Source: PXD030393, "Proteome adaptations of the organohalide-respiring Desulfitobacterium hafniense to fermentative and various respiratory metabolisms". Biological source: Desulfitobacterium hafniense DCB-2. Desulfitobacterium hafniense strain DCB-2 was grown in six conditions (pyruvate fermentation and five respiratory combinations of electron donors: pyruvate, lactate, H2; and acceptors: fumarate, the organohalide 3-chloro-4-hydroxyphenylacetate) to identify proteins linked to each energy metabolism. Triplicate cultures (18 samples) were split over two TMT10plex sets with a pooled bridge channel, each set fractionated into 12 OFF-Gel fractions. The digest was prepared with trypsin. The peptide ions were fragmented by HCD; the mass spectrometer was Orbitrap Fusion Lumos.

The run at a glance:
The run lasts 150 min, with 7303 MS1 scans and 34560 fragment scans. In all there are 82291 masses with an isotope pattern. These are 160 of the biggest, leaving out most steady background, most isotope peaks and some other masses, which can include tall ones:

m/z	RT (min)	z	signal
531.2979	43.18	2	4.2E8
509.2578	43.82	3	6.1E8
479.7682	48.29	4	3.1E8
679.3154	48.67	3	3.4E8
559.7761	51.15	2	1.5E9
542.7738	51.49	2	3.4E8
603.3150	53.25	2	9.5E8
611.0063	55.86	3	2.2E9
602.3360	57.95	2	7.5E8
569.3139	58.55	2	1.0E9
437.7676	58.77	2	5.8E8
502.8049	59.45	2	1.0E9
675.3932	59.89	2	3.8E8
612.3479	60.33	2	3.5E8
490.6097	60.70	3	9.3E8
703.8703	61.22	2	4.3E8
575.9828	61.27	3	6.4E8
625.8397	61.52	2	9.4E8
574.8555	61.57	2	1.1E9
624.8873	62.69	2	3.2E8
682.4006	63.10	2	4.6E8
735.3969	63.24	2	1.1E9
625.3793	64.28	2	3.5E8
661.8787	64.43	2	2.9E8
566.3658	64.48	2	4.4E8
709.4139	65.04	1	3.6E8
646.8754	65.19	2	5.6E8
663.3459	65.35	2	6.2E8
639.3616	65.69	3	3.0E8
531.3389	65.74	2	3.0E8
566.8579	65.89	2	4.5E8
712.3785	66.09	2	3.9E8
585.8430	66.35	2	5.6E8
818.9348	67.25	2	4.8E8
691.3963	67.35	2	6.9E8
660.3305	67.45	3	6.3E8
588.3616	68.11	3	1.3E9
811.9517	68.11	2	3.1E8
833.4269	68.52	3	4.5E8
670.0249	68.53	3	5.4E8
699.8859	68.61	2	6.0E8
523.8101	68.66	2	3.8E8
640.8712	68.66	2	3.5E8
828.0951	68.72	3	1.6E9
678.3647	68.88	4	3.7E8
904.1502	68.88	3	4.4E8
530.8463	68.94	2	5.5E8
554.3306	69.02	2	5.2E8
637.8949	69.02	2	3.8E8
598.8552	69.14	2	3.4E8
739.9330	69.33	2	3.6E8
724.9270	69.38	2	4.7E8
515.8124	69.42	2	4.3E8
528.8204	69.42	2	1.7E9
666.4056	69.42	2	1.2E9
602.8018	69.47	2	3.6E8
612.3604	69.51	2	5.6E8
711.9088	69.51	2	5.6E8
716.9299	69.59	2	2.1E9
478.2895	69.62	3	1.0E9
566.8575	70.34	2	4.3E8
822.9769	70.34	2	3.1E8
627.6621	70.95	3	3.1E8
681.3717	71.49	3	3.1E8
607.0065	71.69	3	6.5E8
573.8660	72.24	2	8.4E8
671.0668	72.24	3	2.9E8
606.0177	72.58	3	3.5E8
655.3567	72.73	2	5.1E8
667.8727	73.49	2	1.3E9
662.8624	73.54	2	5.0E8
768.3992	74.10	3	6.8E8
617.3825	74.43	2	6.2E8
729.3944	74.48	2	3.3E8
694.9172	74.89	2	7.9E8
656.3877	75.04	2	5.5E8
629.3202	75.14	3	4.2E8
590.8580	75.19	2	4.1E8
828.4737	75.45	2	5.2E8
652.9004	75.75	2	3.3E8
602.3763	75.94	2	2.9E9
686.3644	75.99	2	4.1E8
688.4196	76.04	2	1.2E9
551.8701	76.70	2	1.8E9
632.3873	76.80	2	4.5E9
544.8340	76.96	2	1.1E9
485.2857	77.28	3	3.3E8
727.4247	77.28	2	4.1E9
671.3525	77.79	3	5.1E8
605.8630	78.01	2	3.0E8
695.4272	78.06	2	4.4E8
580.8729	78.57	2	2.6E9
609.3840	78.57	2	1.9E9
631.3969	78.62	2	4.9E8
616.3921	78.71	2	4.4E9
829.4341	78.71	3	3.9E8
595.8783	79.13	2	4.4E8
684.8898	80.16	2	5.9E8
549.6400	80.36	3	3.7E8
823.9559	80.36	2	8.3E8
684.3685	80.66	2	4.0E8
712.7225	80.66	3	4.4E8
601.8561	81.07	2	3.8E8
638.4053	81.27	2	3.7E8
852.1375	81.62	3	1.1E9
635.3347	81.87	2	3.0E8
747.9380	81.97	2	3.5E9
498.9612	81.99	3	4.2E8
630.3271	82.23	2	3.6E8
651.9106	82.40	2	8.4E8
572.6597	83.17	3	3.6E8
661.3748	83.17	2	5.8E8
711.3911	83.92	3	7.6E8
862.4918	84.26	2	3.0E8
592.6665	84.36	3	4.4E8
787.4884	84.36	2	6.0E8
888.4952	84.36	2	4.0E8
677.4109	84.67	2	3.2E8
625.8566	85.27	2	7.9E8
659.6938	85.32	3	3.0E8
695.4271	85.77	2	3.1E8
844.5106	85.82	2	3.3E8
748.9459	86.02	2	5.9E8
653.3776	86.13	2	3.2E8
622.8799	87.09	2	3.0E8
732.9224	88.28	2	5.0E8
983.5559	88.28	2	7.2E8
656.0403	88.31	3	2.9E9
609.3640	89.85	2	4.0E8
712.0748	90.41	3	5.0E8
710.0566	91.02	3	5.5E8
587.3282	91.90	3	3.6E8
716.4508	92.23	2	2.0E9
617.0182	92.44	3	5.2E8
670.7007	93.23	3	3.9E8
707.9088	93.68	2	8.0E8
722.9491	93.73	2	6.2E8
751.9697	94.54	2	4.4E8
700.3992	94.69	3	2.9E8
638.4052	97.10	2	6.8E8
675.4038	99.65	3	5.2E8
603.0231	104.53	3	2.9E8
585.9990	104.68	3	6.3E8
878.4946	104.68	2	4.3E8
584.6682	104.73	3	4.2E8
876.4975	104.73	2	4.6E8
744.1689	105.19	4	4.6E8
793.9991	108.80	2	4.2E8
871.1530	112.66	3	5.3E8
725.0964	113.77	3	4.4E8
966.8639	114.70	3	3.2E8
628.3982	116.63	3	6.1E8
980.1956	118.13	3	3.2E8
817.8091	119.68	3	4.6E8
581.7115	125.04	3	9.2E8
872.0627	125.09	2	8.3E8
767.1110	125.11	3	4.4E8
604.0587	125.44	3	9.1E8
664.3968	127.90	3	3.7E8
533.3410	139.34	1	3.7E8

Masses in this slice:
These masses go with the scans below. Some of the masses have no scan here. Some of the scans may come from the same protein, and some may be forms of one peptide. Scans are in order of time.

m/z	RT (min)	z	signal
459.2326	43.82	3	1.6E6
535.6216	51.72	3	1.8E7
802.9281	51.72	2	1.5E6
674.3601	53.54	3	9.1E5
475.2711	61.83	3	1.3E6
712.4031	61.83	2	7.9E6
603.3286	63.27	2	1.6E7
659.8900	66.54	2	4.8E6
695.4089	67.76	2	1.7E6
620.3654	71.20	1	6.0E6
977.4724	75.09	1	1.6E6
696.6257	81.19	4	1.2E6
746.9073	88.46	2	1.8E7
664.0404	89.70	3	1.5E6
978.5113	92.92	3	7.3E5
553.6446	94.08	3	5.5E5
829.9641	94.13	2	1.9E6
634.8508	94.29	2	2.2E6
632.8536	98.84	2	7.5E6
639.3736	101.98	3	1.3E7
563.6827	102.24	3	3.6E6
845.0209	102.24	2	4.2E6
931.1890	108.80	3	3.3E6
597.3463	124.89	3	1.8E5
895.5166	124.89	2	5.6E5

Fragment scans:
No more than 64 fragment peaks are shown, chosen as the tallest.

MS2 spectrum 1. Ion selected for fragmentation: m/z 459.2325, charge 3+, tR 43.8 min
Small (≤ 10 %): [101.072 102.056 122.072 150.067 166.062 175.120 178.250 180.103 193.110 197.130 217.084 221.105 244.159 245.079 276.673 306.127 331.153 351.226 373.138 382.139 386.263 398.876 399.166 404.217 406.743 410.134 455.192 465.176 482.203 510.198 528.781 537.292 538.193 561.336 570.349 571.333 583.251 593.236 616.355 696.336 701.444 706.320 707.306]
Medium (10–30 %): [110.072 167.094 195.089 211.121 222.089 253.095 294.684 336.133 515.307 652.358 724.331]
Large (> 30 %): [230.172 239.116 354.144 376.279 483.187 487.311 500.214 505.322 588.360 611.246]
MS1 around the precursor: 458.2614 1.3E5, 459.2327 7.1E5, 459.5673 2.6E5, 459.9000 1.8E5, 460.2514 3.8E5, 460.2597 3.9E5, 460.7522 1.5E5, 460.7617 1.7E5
Peak assignments:
- 376.28: y1 +K(+229.16)
- 505.32: y2 +E
- 652.36: y3 +M(+15.99)
- 239.12: b2 +TH
- 354.14: b3 +D
- 483.19: b4 +E
- 611.25: b5 +Q
- 306.13: b5++
- 724.33: b6 +L
- 487.31: y2-H2O
- 244.16: y2-H2O++
- 588.36: y3-CH4SO
- 701.44: y4-CH4SO
- 221.11: b2-H2O
- 336.13: b3-H2O
- 465.18: b4-H2O
- 593.24: b5-H2O
- 706.32: b6-H2O
- 707.31: b6-NH3
- 211.12: a2
- 455.19: a4
- 583.25: a5
- 696.34: a6
- 217.08: internal-DE-CO
- 245.08: internal-DE
- 253.10: internal-HD
- 373.14: internal-DEQ
- 382.14: internal-HDE
- 510.20: internal-HDEQ
- 101.07: imm(Q)
- 102.06: imm(E)
- 110.07: imm(H)
- 230.17: intact tag
Best hit: THDEQLM(+15.99)EK(+229.16) (0.99)

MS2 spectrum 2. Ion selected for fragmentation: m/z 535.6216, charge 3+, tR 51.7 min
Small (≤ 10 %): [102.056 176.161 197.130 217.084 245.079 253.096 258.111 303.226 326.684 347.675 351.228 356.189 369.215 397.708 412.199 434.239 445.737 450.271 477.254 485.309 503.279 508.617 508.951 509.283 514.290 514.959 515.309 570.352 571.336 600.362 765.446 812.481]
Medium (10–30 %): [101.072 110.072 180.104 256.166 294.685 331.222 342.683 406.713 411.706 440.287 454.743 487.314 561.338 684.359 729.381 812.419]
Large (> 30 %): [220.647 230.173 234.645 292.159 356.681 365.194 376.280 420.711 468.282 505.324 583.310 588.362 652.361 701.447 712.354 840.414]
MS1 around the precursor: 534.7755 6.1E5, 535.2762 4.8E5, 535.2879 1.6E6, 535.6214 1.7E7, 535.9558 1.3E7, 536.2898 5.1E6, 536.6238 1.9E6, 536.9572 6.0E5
Compared with scan 1, the neutral mass is about 229.17 Da heavier. The peaks in common include scan 1's y1, y2 and y3. Shifted by that mass, divided by the ion's charge: scan 1's b2 to 468.28, b3 to 583.31, b4 to 712.35, b5 to 840.41, b5++ to 420.71.
Peak assignments:
- 376.28: y1 +K(+229.16)
- 505.32: y2 +E
- 652.36: y3 +M(+15.99)
- 326.68: y3++
- 765.45: y4 +L
- 331.22: b1 +(+229.16)-T
- 468.28: b2 +H
- 234.65: b2++
- 583.31: b3 +D
- 292.16: b3++
- 712.35: b4 +E
- 356.68: b4++
- 840.41: b5 +Q
- 420.71: b5++
- 477.25: b6++ +L
- 487.31: y2-H2O
- 588.36: y3-CH4SO
- 294.69: y3-CH4SO++
- 701.45: y4-CH4SO
- 450.27: b2-H2O
- 347.68: b4-H2O++
- 411.71: b5-H2O++
- 412.20: b5-NH3++
- 303.23: a1
- 440.29: a2
- 684.36: a4
- 812.42: a5
- 514.29: p-CH4SO+++
- 217.08: internal-DE-CO
- 245.08: internal-DE
- 253.10: internal-HD
- 258.11: internal-EQ
- 101.07: imm(Q)
- 102.06: imm(E)
- 110.07: imm(H)
- 230.17: intact tag
Best hit: (+229.16)-THDEQLM(+15.99)EK(+229.16) (0.99)

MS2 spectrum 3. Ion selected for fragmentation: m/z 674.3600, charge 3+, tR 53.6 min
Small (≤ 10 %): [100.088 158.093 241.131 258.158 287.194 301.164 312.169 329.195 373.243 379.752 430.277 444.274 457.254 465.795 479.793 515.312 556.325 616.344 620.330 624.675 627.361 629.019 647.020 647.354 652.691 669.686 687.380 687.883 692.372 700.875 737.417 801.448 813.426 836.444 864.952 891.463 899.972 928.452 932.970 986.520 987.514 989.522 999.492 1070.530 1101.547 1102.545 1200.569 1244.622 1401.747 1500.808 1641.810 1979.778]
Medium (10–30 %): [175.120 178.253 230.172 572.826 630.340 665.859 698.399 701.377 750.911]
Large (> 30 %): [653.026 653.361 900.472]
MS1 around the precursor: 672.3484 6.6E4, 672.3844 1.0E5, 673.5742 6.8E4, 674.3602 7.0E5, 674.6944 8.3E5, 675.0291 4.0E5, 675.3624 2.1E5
Peak assignments:
- 175.12: y1 +R
- 287.19: b1 +(+229.16)-G
- 379.75: b3++ +NK(+229.16)
- 444.27: b4++ +E
- 479.79: b5++ +A
- 515.31: b6++ +A
- 572.83: b7++ +D
- 630.34: b8++ +D
- 665.86: b9++ +A
- 1401.75: b10 +A
- 701.38: b10++
- 1500.81: b11 +V
- 750.91: b11++
- 158.09: y1-NH3
- 258.16: y2-CH4SO
- 329.20: y3-CH4SO
- 457.25: y4-CH4SO
- 556.33: y5-CH4SO
- 627.36: y6-CH4SO
- 698.40: y7-CH4SO
- 813.43: y8-CH4SO
- 928.45: y9-CH4SO
- 999.49: y10-CH4SO
- 1070.53: y11-CH4SO
- 692.37: b10-H2O++
- 373.24: a2
- 653.03: p-CH4SO+++
- 230.17: intact tag
- 653.36: p-CH4SO+++ 13C
Best hit: (+229.16)-GNK(+229.16)EAADDAAVQAM(+15.99)R (0.99)

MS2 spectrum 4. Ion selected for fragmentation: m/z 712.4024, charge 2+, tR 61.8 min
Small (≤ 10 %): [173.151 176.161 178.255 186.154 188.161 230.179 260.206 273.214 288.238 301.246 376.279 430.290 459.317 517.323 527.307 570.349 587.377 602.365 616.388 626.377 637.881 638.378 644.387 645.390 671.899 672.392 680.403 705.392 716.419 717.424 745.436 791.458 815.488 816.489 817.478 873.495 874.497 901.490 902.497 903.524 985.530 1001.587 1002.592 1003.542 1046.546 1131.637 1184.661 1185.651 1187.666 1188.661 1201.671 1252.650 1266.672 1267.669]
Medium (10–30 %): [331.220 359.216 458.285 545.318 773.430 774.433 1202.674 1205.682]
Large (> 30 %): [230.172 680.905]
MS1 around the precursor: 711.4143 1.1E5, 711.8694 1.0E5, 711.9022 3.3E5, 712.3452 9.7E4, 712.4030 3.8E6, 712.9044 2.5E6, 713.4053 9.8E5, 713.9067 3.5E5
Peak assignments:
- 376.28: y1 +K(+229.16)
- 359.22: b1 +(+229.16)-E
- 458.29: b2 +V
- 545.32: b3 +S
- 644.39: b4 +V
- 773.43: b5 +E
- 901.49: b6 +Q
- 459.32: y2-CH4SO
- 587.38: y3-CH4SO
- 716.42: y4-CH4SO
- 815.49: y5-CH4SO
- 1001.59: y7-CH4SO
- 527.31: b3-H2O
- 626.38: b4-H2O
- 331.22: a1
- 430.29: a2
- 517.32: a3
- 616.39: a4
- 745.44: a5
- 873.50: a6
- 680.40: p-CH4SO++
- 230.17: intact tag
Best hit: (+229.16)-EVSVEQM(+15.99)K(+229.16) (0.99)

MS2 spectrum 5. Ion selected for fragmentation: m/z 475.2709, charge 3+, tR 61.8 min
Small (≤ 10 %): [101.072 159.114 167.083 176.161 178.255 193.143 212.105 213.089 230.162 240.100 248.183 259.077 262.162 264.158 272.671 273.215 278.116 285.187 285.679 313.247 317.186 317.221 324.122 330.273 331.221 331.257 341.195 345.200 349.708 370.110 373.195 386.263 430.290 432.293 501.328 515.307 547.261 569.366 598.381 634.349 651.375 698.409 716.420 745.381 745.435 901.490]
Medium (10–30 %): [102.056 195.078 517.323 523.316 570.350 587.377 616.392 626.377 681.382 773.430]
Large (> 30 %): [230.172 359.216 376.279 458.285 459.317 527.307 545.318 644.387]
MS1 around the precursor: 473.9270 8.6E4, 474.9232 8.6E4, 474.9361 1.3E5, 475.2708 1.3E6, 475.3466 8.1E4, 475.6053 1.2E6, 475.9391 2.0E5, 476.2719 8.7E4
Same neutral mass as scan 4, at another charge and at about the same time. Recurring here: that scan's b1, b2, b3, b4, b5, b6 and y1.
Peak assignments:
- 376.28: y1 +K(+229.16)
- 523.32: y2 +M(+15.99)
- 262.16: y2++
- 651.38: y3 +Q
- 359.22: b1 +(+229.16)-E
- 458.29: b2 +V
- 545.32: b3 +S
- 644.39: b4 +V
- 773.43: b5 +E
- 901.49: b6 +Q
- 459.32: y2-CH4SO
- 230.16: y2-CH4SO++
- 587.38: y3-CH4SO
- 634.35: y3-NH3
- 716.42: y4-CH4SO
- 527.31: b3-H2O
- 626.38: b4-H2O
- 331.22: a1
- 430.29: a2
- 517.32: a3
- 616.39: a4
- 745.44: a5
- 101.07: imm(Q)
- 102.06: imm(E)
- 230.17: intact tag
Best hit: (+229.16)-EVSVEQM(+15.99)K(+229.16) (0.99)

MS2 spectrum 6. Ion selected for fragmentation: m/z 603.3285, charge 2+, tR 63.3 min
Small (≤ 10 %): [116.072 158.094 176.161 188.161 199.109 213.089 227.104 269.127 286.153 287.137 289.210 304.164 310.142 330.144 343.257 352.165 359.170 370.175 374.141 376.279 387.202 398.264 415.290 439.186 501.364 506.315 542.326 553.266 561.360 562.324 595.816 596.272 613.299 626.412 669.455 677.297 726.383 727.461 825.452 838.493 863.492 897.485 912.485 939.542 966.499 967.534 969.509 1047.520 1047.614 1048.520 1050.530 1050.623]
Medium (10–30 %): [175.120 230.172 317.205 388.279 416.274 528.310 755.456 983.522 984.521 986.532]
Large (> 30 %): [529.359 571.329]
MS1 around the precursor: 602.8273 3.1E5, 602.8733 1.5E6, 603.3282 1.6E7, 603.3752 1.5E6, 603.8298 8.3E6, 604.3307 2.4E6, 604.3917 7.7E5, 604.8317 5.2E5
Peak assignments:
- 175.12: y1 +R
- 304.16: y2 +E
- 677.30: y5 +PEM(+15.99)
- 317.21: b1 +(+229.16)-S
- 416.27: b2 +V
- 529.36: b3 +L
- 626.41: b4 +P
- 755.46: b5 +E
- 158.09: y1-NH3
- 286.15: y2-H2O
- 287.14: y2-NH3
- 387.20: y3-CH4SO
- 613.30: y5-CH4SO
- 330.14: y5-H2O++
- 726.38: y6-CH4SO
- 825.45: y7-CH4SO
- 398.26: b2-H2O
- 838.49: b6-CH4SO
- 967.53: b7-CH4SO
- 289.21: a1
- 388.28: a2
- 501.36: a3
- 727.46: a5
- 571.33: p-CH4SO++
- 374.14: internal-PEM(+15.99)
- 230.17: intact tag
Best hit: (+229.16)-SVLPEM(+15.99)ER (0.99)

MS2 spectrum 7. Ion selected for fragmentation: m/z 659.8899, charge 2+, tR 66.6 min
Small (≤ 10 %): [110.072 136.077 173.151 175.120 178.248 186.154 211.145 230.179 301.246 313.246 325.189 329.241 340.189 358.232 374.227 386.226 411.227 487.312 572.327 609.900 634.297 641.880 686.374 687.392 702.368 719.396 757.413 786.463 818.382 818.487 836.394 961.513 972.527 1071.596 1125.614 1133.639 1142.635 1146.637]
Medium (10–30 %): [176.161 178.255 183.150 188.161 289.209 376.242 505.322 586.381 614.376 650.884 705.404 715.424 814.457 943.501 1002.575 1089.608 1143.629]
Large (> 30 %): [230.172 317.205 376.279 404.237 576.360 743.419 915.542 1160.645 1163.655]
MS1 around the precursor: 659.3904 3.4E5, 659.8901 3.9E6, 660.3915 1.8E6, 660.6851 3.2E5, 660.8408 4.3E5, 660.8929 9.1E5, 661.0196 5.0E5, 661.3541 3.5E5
Peak assignments:
- 376.28: y1 +K(+229.16)
- 505.32: y2 +E
- 576.36: y3 +A
- 705.40: y4 +E
- 818.49: y5 +L
- 915.54: y6 +P
- 1002.58: y7 +S
- 317.21: b1 +(+229.16)-S
- 404.24: b2 +S
- 614.38: b4 +PL
- 743.42: b5 +E
- 814.46: b6 +A
- 943.50: b7 +E
- 487.31: y2-H2O
- 687.39: y4-H2O
- 386.23: b2-H2O
- 289.21: a1
- 376.24: a2
- 586.38: a4
- 715.42: a5
- 786.46: a6
- 650.88: p-H2O++
- 183.15: internal-PL-CO
- 211.15: internal-PL
- 340.19: internal-PLE
- 411.23: internal-PLEA
- 230.17: intact tag
Best hit: (+229.16)-SSPLEAEK(+229.16) (0.99)

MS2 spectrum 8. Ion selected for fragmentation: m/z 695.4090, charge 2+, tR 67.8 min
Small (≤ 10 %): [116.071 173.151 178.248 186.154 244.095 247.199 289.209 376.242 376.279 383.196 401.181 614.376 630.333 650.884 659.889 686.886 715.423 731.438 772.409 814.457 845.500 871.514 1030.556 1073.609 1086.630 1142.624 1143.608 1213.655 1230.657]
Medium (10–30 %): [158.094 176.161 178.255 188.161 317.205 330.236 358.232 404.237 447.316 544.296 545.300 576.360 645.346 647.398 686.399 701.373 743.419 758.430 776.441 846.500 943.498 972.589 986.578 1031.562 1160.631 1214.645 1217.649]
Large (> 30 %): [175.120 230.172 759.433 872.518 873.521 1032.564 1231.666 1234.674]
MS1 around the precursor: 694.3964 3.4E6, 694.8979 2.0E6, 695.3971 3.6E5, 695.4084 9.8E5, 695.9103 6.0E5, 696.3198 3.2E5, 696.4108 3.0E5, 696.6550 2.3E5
Relative to scan 7, the neutral mass is about 71.04 Da heavier. The peaks in common include scan 7's b1, b2, b4, b5, b6 and b7. Shifted by that mass: scan 7's y1 to 447.32 (y2 here), y2 to 576.36 (y3 here), y3 to 647.40 (y4 here), y4 to 776.44 (y5 here), y6 to 986.58 (y7 here).
Peak assignments:
- 447.32: y2 +K(+229.16)A
- 576.36: y3 +E
- 647.40: y4 +A
- 776.44: y5 +E
- 986.58: y7 +PL
- 1073.61: y8 +S
- 317.21: b1 +(+229.16)-S
- 404.24: b2 +S
- 614.38: b4 +PL
- 743.42: b5 +E
- 814.46: b6 +A
- 943.50: b7 +E
- 650.88: b8++ +K(+229.16)
- 758.43: y5-H2O
- 871.51: y6-H2O
- 289.21: a1
- 376.24: a2
- 715.42: a5
- 686.40: p-H2O++
- 230.17: intact tag
Best hit: (+229.16)-SSPLEAEK(+229.16)A (0.99)

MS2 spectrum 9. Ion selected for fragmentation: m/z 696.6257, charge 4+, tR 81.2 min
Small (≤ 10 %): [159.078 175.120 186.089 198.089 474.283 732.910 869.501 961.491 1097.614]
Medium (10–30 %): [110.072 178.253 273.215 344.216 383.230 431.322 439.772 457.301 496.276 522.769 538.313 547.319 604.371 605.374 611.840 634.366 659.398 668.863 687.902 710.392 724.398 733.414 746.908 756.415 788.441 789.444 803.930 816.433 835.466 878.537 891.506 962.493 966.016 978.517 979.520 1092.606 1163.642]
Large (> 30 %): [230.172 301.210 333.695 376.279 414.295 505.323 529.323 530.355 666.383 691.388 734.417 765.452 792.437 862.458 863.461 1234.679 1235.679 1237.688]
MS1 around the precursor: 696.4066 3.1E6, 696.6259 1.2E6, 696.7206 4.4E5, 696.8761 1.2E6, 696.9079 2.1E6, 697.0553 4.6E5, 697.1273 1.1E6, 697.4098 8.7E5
Peak assignments:
- 376.28: y1 +K(+229.16)
- 505.32: y2 +E
- 634.37: y3 +E
- 691.39: y4 +G
- 792.44: y5 +T
- 891.51: y6 +V
- 301.21: b1 +(+229.16)-A
- 414.30: b2 +L
- 529.32: b3 +D
- 666.38: b4 +H
- 333.70: b4++
- 765.45: b5 +V
- 383.23: b5++
- 878.54: b6 +L
- 439.77: b6++
- 547.32: b8++ +SQ
- 611.84: b9++ +E
- 668.86: b10++ +N
- 746.91: b12++ +GV
- 803.93: b13++ +N
- 474.28: b7-H2O++
- 538.31: b8-H2O++
- 273.22: a1
- 159.08: internal-SA
- 186.09: internal-NA
- 110.07: imm(H)
- 230.17: intact tag
Best hit: (+229.16)-ALDHVLSQENGVNAGSAVTGEEK(+229.16) (0.99)

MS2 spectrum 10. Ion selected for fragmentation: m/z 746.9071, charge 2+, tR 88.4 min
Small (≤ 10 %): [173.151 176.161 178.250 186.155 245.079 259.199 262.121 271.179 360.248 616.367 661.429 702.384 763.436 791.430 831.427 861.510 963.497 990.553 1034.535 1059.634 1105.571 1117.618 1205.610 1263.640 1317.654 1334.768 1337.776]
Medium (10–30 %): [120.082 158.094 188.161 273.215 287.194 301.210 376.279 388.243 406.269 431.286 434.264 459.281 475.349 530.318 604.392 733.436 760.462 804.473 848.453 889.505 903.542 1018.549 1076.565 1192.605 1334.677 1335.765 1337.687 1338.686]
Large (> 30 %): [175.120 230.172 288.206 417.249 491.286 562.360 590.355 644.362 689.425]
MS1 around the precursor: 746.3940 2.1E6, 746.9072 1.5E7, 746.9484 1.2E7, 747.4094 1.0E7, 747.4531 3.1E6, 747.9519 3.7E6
Peak assignments:
- 175.12: y1 +R
- 288.21: y2 +L
- 417.25: y3 +E
- 702.38: y6 +GLD
- 963.50: y8 +NF
- 1034.54: y9 +A
- 1105.57: y10 +A
- 1192.61: y11 +S
- 301.21: b1 +(+229.16)-A
- 388.24: b2 +S
- 459.28: b3 +A
- 530.32: b4 +A
- 644.36: b5 +N
- 791.43: b6 +F
- 848.45: b7 +G
- 1076.57: b9 +LD
- 1205.61: b10 +E
- 158.09: y1-NH3
- 271.18: y2-NH3
- 831.43: b7-NH3
- 273.22: a1
- 360.25: a2
- 431.29: a3
- 616.37: a5
- 763.44: a6
- 120.08: imm(F)
- 230.17: intact tag
Best hit: (+229.16)-ASAANFGLDELR (0.99)
Likely interfering peptide: (+229.16)-GFGVVAEEVK(+229.16) (2+), giving y1 376.28, b2 434.26, y2 475.35, b3 491.29, b4 590.36, y3 604.39, b5 689.43, y4 733.44, b6 760.46, y5 804.47, b7 889.51, y6 903.54, b8 1018.55, y8 1059.63, b9 1117.62

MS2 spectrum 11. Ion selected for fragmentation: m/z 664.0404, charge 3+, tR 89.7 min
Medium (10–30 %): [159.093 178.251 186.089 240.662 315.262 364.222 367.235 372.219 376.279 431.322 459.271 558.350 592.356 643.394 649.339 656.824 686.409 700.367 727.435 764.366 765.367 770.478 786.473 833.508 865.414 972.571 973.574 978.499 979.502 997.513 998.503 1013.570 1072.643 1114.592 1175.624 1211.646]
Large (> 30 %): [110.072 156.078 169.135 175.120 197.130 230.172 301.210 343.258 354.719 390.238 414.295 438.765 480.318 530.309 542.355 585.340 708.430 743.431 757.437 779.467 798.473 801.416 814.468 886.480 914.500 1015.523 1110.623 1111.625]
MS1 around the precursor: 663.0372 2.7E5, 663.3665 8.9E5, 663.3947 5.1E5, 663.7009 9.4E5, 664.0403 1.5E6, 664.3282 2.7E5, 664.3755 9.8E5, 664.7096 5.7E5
Peak assignments:
- 175.12: y1 +R
- 459.27: y4 +NVA
- 530.31: y5 +A
- 643.39: y6 +L
- 757.44: y7 +N
- 886.48: y8 +E
- 1015.52: y9 +Q(+0.98)
- 1114.59: y10 +V
- 1211.65: y11 +P
- 343.26: b1 +(+229.16)-I
- 480.32: b2 +H
- 240.66: b2++
- 708.43: b4 +LD
- 354.72: b4++
- 779.47: b5 +A
- 390.24: b5++
- 438.77: b6++ +P
- 997.51: y9-H2O
- 998.50: y9-NH3
- 315.26: a1
- 169.14: internal-PV-CO
- 186.09: internal-AN
- 197.13: internal-PV
- 110.07: imm(H)
- 230.17: intact tag
Best hit: (+229.16)-IHLDAPVQ(+0.98)ENLANVAR (0.99)

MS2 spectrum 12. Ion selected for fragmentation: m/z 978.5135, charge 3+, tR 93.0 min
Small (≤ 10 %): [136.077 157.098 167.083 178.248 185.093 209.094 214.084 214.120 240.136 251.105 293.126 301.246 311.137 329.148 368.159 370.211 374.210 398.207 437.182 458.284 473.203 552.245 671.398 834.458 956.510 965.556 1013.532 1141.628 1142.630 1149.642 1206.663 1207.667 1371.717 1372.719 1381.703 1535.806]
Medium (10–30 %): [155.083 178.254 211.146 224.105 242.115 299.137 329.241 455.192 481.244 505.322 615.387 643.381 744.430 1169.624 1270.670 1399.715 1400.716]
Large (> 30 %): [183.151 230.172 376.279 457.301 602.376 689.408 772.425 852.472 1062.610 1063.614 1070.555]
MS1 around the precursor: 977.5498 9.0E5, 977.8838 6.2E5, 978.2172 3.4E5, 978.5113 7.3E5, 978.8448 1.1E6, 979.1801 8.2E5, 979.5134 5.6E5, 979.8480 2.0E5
Peak assignments: none made
Best hit: unassigned

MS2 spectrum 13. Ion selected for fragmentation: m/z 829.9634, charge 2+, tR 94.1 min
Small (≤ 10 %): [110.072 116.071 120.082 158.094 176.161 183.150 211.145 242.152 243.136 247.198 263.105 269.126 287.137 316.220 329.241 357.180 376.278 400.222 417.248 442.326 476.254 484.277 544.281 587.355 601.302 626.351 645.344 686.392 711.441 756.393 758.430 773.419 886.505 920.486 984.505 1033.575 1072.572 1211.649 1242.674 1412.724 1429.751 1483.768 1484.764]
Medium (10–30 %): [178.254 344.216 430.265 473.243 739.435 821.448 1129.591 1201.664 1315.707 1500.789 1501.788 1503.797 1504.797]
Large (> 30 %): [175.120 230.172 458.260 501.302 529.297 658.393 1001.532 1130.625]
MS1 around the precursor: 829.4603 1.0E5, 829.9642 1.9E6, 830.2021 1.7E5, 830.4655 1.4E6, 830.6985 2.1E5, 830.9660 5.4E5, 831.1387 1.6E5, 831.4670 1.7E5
Peak assignments:
- 175.12: y1 +R
- 417.25: y3 +IE
- 587.36: y5 +GI
- 658.39: y6 +A
- 773.42: y7 +D
- 920.49: y8 +F
- 1033.58: y9 +I
- 1130.63: y10 +P
- 1201.66: y11 +A
- 1315.71: y12 +N
- 344.22: b1 +(+229.16)-N
- 458.26: b2 +N
- 529.30: b3 +A
- 626.35: b4 +P
- 739.44: b5 +I
- 886.51: b6 +F
- 1001.53: b7 +D
- 1072.57: b8 +A
- 1129.59: b9 +G
- 1242.67: b10 +I
- 158.09: y1-NH3
- 287.14: y2-NH3
- 400.22: y3-NH3
- 756.39: y7-NH3
- 984.51: b7-NH3
- 316.22: a1
- 430.27: a2
- 501.30: a3
- 711.44: a5
- 821.45: p-NH3++
- 183.15: internal-PI-CO
- 211.15: internal-PI
- 242.15: internal-AGI
- 243.14: internal-IE
- 263.11: internal-FD
- 357.18: internal-DAGI
- 473.24: internal-PIFD
- 544.28: internal-PIFDA
- 601.30: internal-PIFDAG
- 120.08: imm(F)
- 230.17: intact tag
Best hit: (+229.16)-NNAPIFDAGIIER (0.99)

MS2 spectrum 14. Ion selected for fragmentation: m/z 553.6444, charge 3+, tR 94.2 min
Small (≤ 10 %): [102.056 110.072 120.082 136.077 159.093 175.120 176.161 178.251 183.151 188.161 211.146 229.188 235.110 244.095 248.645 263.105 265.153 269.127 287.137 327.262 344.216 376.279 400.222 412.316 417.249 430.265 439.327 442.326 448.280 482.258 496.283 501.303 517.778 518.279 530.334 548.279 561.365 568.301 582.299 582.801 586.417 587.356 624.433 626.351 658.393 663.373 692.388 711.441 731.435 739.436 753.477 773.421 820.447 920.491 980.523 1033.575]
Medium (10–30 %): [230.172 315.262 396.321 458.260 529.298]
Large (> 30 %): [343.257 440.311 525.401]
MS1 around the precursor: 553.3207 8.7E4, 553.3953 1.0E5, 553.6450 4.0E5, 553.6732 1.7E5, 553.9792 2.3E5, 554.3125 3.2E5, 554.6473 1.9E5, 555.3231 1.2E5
The same neutral mass as scan 13, in a different charge state and at about the same time. Recurring here: scan 13's b5, y1, y3, y5, y6, y7, y8 and y9.
Peak assignments:
- 175.12: y1 +R
- 417.25: y3 +IE
- 530.33: y4 +I
- 587.36: y5 +G
- 658.39: y6 +A
- 773.42: y7 +D
- 920.49: y8 +F
- 1033.58: y9 +I
- 344.22: b1 +(+229.16)-N
- 458.26: b2 +N
- 529.30: b3 +A
- 626.35: b4 +P
- 739.44: b5 +I
- 287.14: y2-NH3
- 400.22: y3-NH3
- 430.27: a2
- 501.30: a3
- 711.44: a5
- 102.06: imm(E)
- 120.08: imm(F)
- 230.17: intact tag
Best hit: (+229.16)-NNAPIFDAGIIER (0.99)

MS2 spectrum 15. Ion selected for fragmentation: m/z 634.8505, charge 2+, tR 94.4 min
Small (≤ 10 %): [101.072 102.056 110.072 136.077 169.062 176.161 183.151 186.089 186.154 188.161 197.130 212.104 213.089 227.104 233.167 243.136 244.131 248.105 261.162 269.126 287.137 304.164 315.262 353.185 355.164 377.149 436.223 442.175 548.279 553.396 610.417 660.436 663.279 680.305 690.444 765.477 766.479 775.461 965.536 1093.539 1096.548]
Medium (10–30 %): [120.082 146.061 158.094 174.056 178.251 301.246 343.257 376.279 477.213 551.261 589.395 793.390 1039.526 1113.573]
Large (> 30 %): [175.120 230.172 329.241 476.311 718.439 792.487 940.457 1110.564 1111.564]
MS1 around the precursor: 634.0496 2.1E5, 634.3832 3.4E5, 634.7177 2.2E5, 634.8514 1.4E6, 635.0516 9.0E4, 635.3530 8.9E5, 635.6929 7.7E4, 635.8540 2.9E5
Peak assignments:
- 175.12: y1 +R
- 304.16: y2 +E
- 551.26: y4 +GW(+3.99)
- 680.31: y5 +E
- 793.39: y6 +L
- 940.46: y7 +F
- 329.24: b1 +(+229.16)-V
- 476.31: b2 +F
- 589.40: b3 +L
- 718.44: b4 +E
- 775.46: b5 +G
- 965.54: b6 +W(+3.99)
- 158.09: y1-NH3
- 287.14: y2-NH3
- 477.21: y3-NH3
- 663.28: y5-NH3
- 301.25: a1
- 690.44: a4
- 377.15: internal-EGW(+3.99)
- 102.06: imm(E)
- 120.08: imm(F)
- 230.17: intact tag
Best hit: (+229.16)-VFLEGW(+3.99)ER (0.90)

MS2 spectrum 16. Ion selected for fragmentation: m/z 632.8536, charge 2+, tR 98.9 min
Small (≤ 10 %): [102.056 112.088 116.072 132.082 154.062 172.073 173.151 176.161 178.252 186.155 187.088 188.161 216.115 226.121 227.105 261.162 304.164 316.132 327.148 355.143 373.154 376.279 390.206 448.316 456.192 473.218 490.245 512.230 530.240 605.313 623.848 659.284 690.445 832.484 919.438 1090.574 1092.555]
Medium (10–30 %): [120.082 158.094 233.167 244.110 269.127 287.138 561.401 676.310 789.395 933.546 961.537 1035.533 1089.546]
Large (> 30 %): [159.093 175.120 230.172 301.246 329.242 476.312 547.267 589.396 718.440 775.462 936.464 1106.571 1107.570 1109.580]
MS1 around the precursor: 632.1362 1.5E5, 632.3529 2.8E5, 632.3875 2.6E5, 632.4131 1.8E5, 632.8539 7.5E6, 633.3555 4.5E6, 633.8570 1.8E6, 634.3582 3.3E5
Relative to scan 15, the neutral mass is about 3.99 Da lighter. The peaks in common include scan 15's b1, b2, b3, b4, b5, y1 and y2. Shifted by that mass: scan 15's b6 to 961.54, y4 to 547.27, y5 to 676.31, y6 to 789.40, y7 to 936.46.
Peak assignments:
- 175.12: y1 +R
- 304.16: y2 +E
- 490.25: y3 +W
- 547.27: y4 +G
- 676.31: y5 +E
- 789.40: y6 +L
- 936.46: y7 +F
- 329.24: b1 +(+229.16)-V
- 476.31: b2 +F
- 589.40: b3 +L
- 718.44: b4 +E
- 775.46: b5 +G
- 961.54: b6 +W
- 158.09: y1-NH3
- 287.14: y2-NH3
- 473.22: y3-NH3
- 530.24: y4-NH3
- 659.28: y5-NH3
- 919.44: y7-NH3
- 301.25: a1
- 448.32: a2
- 561.40: a3
- 690.45: a4
- 933.55: a6
- 623.85: p-H2O++
- 216.12: internal-GW-CO
- 233.17: internal-FL-CO
- 244.11: internal-GW
- 261.16: internal-FL
- 316.13: internal-WE
- 355.14: internal-EGW-H2O
- 373.15: internal-EGW
- 390.21: internal-FLE
- 102.06: imm(E)
- 112.09: imm(R-NH3)
- 120.08: imm(F)
- 159.09: imm(W)
- 230.17: intact tag
Best hit: (+229.16)-VFLEGWER (0.99)

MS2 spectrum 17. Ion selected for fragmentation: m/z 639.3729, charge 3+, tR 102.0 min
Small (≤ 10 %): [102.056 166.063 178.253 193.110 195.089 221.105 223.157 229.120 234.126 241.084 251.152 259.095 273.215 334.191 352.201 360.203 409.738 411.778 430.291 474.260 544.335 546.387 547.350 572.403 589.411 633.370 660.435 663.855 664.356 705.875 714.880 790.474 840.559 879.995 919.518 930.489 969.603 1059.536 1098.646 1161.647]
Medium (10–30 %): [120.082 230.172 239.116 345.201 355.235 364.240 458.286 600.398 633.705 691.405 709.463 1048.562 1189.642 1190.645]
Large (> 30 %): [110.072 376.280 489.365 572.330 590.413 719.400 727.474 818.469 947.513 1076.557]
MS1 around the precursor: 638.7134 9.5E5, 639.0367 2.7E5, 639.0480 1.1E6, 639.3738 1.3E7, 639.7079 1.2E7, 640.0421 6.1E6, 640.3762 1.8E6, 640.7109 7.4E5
Peak assignments:
- 376.28: y1 +K(+229.16)
- 489.37: y2 +L
- 590.41: y3 +T
- 727.47: y4 +H
- 364.24: y4++
- 840.56: y5 +I
- 969.60: y6 +E
- 1098.65: y7 +E
- 345.20: b1 +(+229.16)-D
- 458.29: b2 +L
- 572.33: b3 +N
- 719.40: b4 +F
- 818.47: b5 +V
- 947.51: b6 +E
- 1076.56: b7 +E
- 1189.64: b8 +I
- 663.86: b9++ +H
- 572.40: y3-H2O
- 709.46: y4-H2O
- 355.24: y4-H2O++
- 411.78: y5-H2O++
- 930.49: b6-NH3
- 1059.54: b7-NH3
- 430.29: a2
- 544.34: a3
- 691.41: a4
- 790.47: a5
- 919.52: a6
- 1048.56: a7
- 1161.65: a8
- 633.37: p-H2O+++
- 633.71: p-NH3+++
- 221.11: internal-HT-H2O
- 223.16: internal-IH-CO
- 229.12: internal-VE
- 239.12: internal-HT
- 241.08: internal-EE-H2O
- 251.15: internal-IH
- 259.10: internal-EE
- 334.19: internal-IHT-H2O
- 352.20: internal-IHT
- 102.06: imm(E)
- 110.07: imm(H)
- 120.08: imm(F)
- 230.17: intact tag
- 664.36: b9++ 13C
- 1190.65: b8 13C
Best hit: (+229.16)-DLNFVEEIHTLK(+229.16) (0.99)

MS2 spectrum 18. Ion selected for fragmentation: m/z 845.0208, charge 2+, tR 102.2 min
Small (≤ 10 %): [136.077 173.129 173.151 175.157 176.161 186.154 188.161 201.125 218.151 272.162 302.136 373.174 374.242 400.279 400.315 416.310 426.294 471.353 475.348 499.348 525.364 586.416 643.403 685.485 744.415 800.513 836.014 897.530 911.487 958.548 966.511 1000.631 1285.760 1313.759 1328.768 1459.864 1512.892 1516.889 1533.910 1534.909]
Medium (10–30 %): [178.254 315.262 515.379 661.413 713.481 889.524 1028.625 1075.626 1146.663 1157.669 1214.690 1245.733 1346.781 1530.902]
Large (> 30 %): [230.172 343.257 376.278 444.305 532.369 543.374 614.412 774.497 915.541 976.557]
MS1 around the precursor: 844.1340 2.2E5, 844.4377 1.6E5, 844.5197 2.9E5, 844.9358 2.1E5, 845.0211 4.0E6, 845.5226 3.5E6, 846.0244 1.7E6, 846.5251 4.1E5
Peak assignments:
- 376.28: y1 +K(+229.16)
- 475.35: y2 +V
- 532.37: y3 +G
- 661.41: y4 +E
- 774.50: y5 +L
- 889.52: y6 +D
- 976.56: y7 +S
- 1075.63: y8 +V
- 1146.66: y9 +A
- 1245.73: y10 +V
- 1346.78: y11 +T
- 343.26: b1 +(+229.16)-L
- 444.31: b2 +T
- 543.37: b3 +V
- 614.41: b4 +A
- 713.48: b5 +V
- 800.51: b6 +S
- 915.54: b7 +D
- 1028.63: b8 +L
- 1157.67: b9 +E
- 1214.69: b10 +G
- 1313.76: b11 +V
- 643.40: y4-H2O
- 958.55: y7-H2O
- 1328.77: y11-H2O
- 426.29: b2-H2O
- 525.36: b3-H2O
- 897.53: b7-H2O
- 315.26: a1
- 416.31: a2
- 515.38: a3
- 586.42: a4
- 685.49: a5
- 1000.63: a8
- 1285.76: a11
- 836.01: p-H2O++
- 173.13: internal-TV-CO
- 201.13: internal-TV
- 272.16: internal-TVA
- 302.14: internal-VSD
- 373.17: internal-AVSD
- 230.17: intact tag
Best hit: (+229.16)-LTVAVSDLEGVK(+229.16) (0.99)

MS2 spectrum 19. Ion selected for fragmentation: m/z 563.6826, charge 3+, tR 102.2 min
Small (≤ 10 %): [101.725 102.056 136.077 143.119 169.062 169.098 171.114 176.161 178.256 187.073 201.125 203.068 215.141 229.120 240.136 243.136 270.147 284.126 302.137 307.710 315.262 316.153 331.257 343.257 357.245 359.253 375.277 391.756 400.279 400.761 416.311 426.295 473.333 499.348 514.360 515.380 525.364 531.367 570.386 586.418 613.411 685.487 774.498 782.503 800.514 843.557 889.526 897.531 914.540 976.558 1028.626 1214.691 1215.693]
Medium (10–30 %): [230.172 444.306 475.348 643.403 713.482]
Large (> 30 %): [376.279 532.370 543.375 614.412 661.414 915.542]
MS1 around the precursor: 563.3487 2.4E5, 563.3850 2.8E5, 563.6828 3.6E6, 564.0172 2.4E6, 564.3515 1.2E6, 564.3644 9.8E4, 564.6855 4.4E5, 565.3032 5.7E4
The same neutral mass as scan 18, at another charge and at about the same time. Recurring here: scan 18's b10, y1, y2, y3, y4, y5, y6 and y7.
Peak assignments:
- 376.28: y1 +K(+229.16)
- 475.35: y2 +V
- 532.37: y3 +G
- 661.41: y4 +E
- 774.50: y5 +L
- 889.53: y6 +D
- 976.56: y7 +S
- 343.26: b1 +(+229.16)-L
- 444.31: b2 +T
- 543.38: b3 +V
- 614.41: b4 +A
- 713.48: b5 +V
- 800.51: b6 +S
- 915.54: b7 +D
- 1028.63: b8 +L
- 1214.69: b10 +EG
- 359.25: y1-NH3
- 514.36: y3-H2O
- 643.40: y4-H2O
- 426.30: b2-H2O
- 525.36: b3-H2O
- 782.50: b6-H2O
- 897.53: b7-H2O
- 315.26: a1
- 416.31: a2
- 515.38: a3
- 586.42: a4
- 685.49: a5
- 143.12: internal-VA-CO
- 169.06: internal-EG-H2O
- 171.11: internal-VA
- 187.07: internal-EG
- 201.13: internal-TV
- 203.07: internal-SD
- 215.14: internal-LE-CO
- 229.12: internal-DL
- 243.14: internal-LE
- 284.13: internal-VSD-H2O
- 302.14: internal-VSD
- 316.15: internal-SDL
- 102.06: imm(E)
- 230.17: intact tag
Best hit: (+229.16)-LTVAVSDLEGVK(+229.16) (0.99)

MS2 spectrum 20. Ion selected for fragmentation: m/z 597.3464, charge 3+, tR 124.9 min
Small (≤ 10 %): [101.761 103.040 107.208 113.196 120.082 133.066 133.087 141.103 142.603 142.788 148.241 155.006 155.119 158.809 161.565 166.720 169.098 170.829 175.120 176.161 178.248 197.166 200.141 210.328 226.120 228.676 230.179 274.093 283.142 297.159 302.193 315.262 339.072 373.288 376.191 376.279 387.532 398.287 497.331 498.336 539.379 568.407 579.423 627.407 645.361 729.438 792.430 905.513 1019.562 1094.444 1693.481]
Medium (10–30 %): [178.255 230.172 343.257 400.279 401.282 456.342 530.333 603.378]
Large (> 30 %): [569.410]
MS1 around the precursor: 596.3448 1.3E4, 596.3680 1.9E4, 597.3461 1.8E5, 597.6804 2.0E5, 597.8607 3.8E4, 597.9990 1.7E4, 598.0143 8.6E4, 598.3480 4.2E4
Peak assignments:
- 175.12: y1 +R
- 530.33: y4 +LIE
- 645.36: y5 +D
- 792.43: y6 +F
- 905.51: y7 +I
- 1019.56: y8 +N
- 343.26: b1 +(+229.16)-I
- 456.34: b2 +L
- 603.38: b3 +M(+15.99)
- 539.38: b3-CH4SO
- 315.26: a1
- 283.14: internal-PAN
- 376.19: internal-IFD
- 120.08: imm(F)
- 230.17: intact tag
Best hit: (+229.16)-ILM(+15.99)PANIFDLIER (0.99)

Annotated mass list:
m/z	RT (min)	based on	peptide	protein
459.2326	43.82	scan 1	THDEQLM(+15.99)EK(+229.16)	Peptidase U32 (B8G0M8)
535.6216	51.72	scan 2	(+229.16)-THDEQLM(+15.99)EK(+229.16)	Peptidase U32 (B8G0M8)
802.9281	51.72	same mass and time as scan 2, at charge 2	(+229.16)-THDEQLM(+15.99)EK(+229.16)	Peptidase U32 (B8G0M8)
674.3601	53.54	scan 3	(+229.16)-GNK(+229.16)EAADDAAVQAM(+15.99)R	Fructose-1,6-bisphosphatase (B8FZ80)
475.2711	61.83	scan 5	(+229.16)-EVSVEQM(+15.99)K(+229.16)	Peptidase U32 (B8G0M8)
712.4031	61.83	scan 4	(+229.16)-EVSVEQM(+15.99)K(+229.16)	Peptidase U32 (B8G0M8)
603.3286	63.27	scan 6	(+229.16)-SVLPEM(+15.99)ER	Peptidase U32 (B8G0M8)
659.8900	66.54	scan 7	(+229.16)-SSPLEAEK(+229.16)	Major facilitator superfamily MFS_1 (B8G210)
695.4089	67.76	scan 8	(+229.16)-SSPLEAEK(+229.16)A	Major facilitator superfamily MFS_1 (B8G210)
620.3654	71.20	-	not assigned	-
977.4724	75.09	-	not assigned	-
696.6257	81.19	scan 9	(+229.16)-ALDHVLSQENGVNAGSAVTGEEK(+229.16)	Peptidase U32 (B8G0M8)
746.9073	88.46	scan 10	(+229.16)-ASAANFGLDELR	Peptidase U32 (B8G0M8)
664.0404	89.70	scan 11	(+229.16)-IHLDAPVQ(+0.98)ENLANVAR	Fructose-1,6-bisphosphatase (B8FZ80)
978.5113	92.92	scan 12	not assigned	-
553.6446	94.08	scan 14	(+229.16)-NNAPIFDAGIIER	HAD superfamily hydrolase-like protein (B8FTU3)
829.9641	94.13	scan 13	(+229.16)-NNAPIFDAGIIER	HAD superfamily hydrolase-like protein (B8FTU3)
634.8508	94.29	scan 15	(+229.16)-VFLEGW(+3.99)ER	Peptidase U32 (B8G0M8)
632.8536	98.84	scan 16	(+229.16)-VFLEGWER	Peptidase U32 (B8G0M8)
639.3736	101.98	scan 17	(+229.16)-DLNFVEEIHTLK(+229.16)	Peptidase U32 (B8G0M8)
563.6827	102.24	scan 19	(+229.16)-LTVAVSDLEGVK(+229.16)	Peptidase U32 (B8G0M8)
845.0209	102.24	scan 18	(+229.16)-LTVAVSDLEGVK(+229.16)	Peptidase U32 (B8G0M8)
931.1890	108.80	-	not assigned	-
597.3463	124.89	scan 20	(+229.16)-ILM(+15.99)PANIFDLIER	HAD superfamily hydrolase-like protein (B8FTU3)
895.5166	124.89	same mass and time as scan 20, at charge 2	(+229.16)-ILM(+15.99)PANIFDLIER	HAD superfamily hydrolase-like protein (B8FTU3)

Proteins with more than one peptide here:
- Scans 1, 2, 4, 5, 6, 9, 10, 15, 16, 17, 18 and 19: 8 peptides of Peptidase U32 (Dhaf_0229, B8G0M8). These scans cover residues 46-57, 114-121, 151-158, 233-244, 273-295, 406-414, 576-587 and 828-835 of its 872 residues.
- Scans 3 and 11: 2 peptides of Fructose-1,6-bisphosphatase (Dhaf_4837, B8FZ80). These scans cover residues 33-47 and 139-154 of its 330 residues.
- Scans 7 and 8: 2 peptides of Major facilitator superfamily MFS_1 (Dhaf_0466, B8G210). These scans cover residues 407-415 of its 415 residues.
- Scans 13, 14 and 20: 2 peptides of HAD superfamily hydrolase-like protein (Dhaf_4177, B8FTU3). These scans cover residues 153-165 and 635-647 of its 719 residues.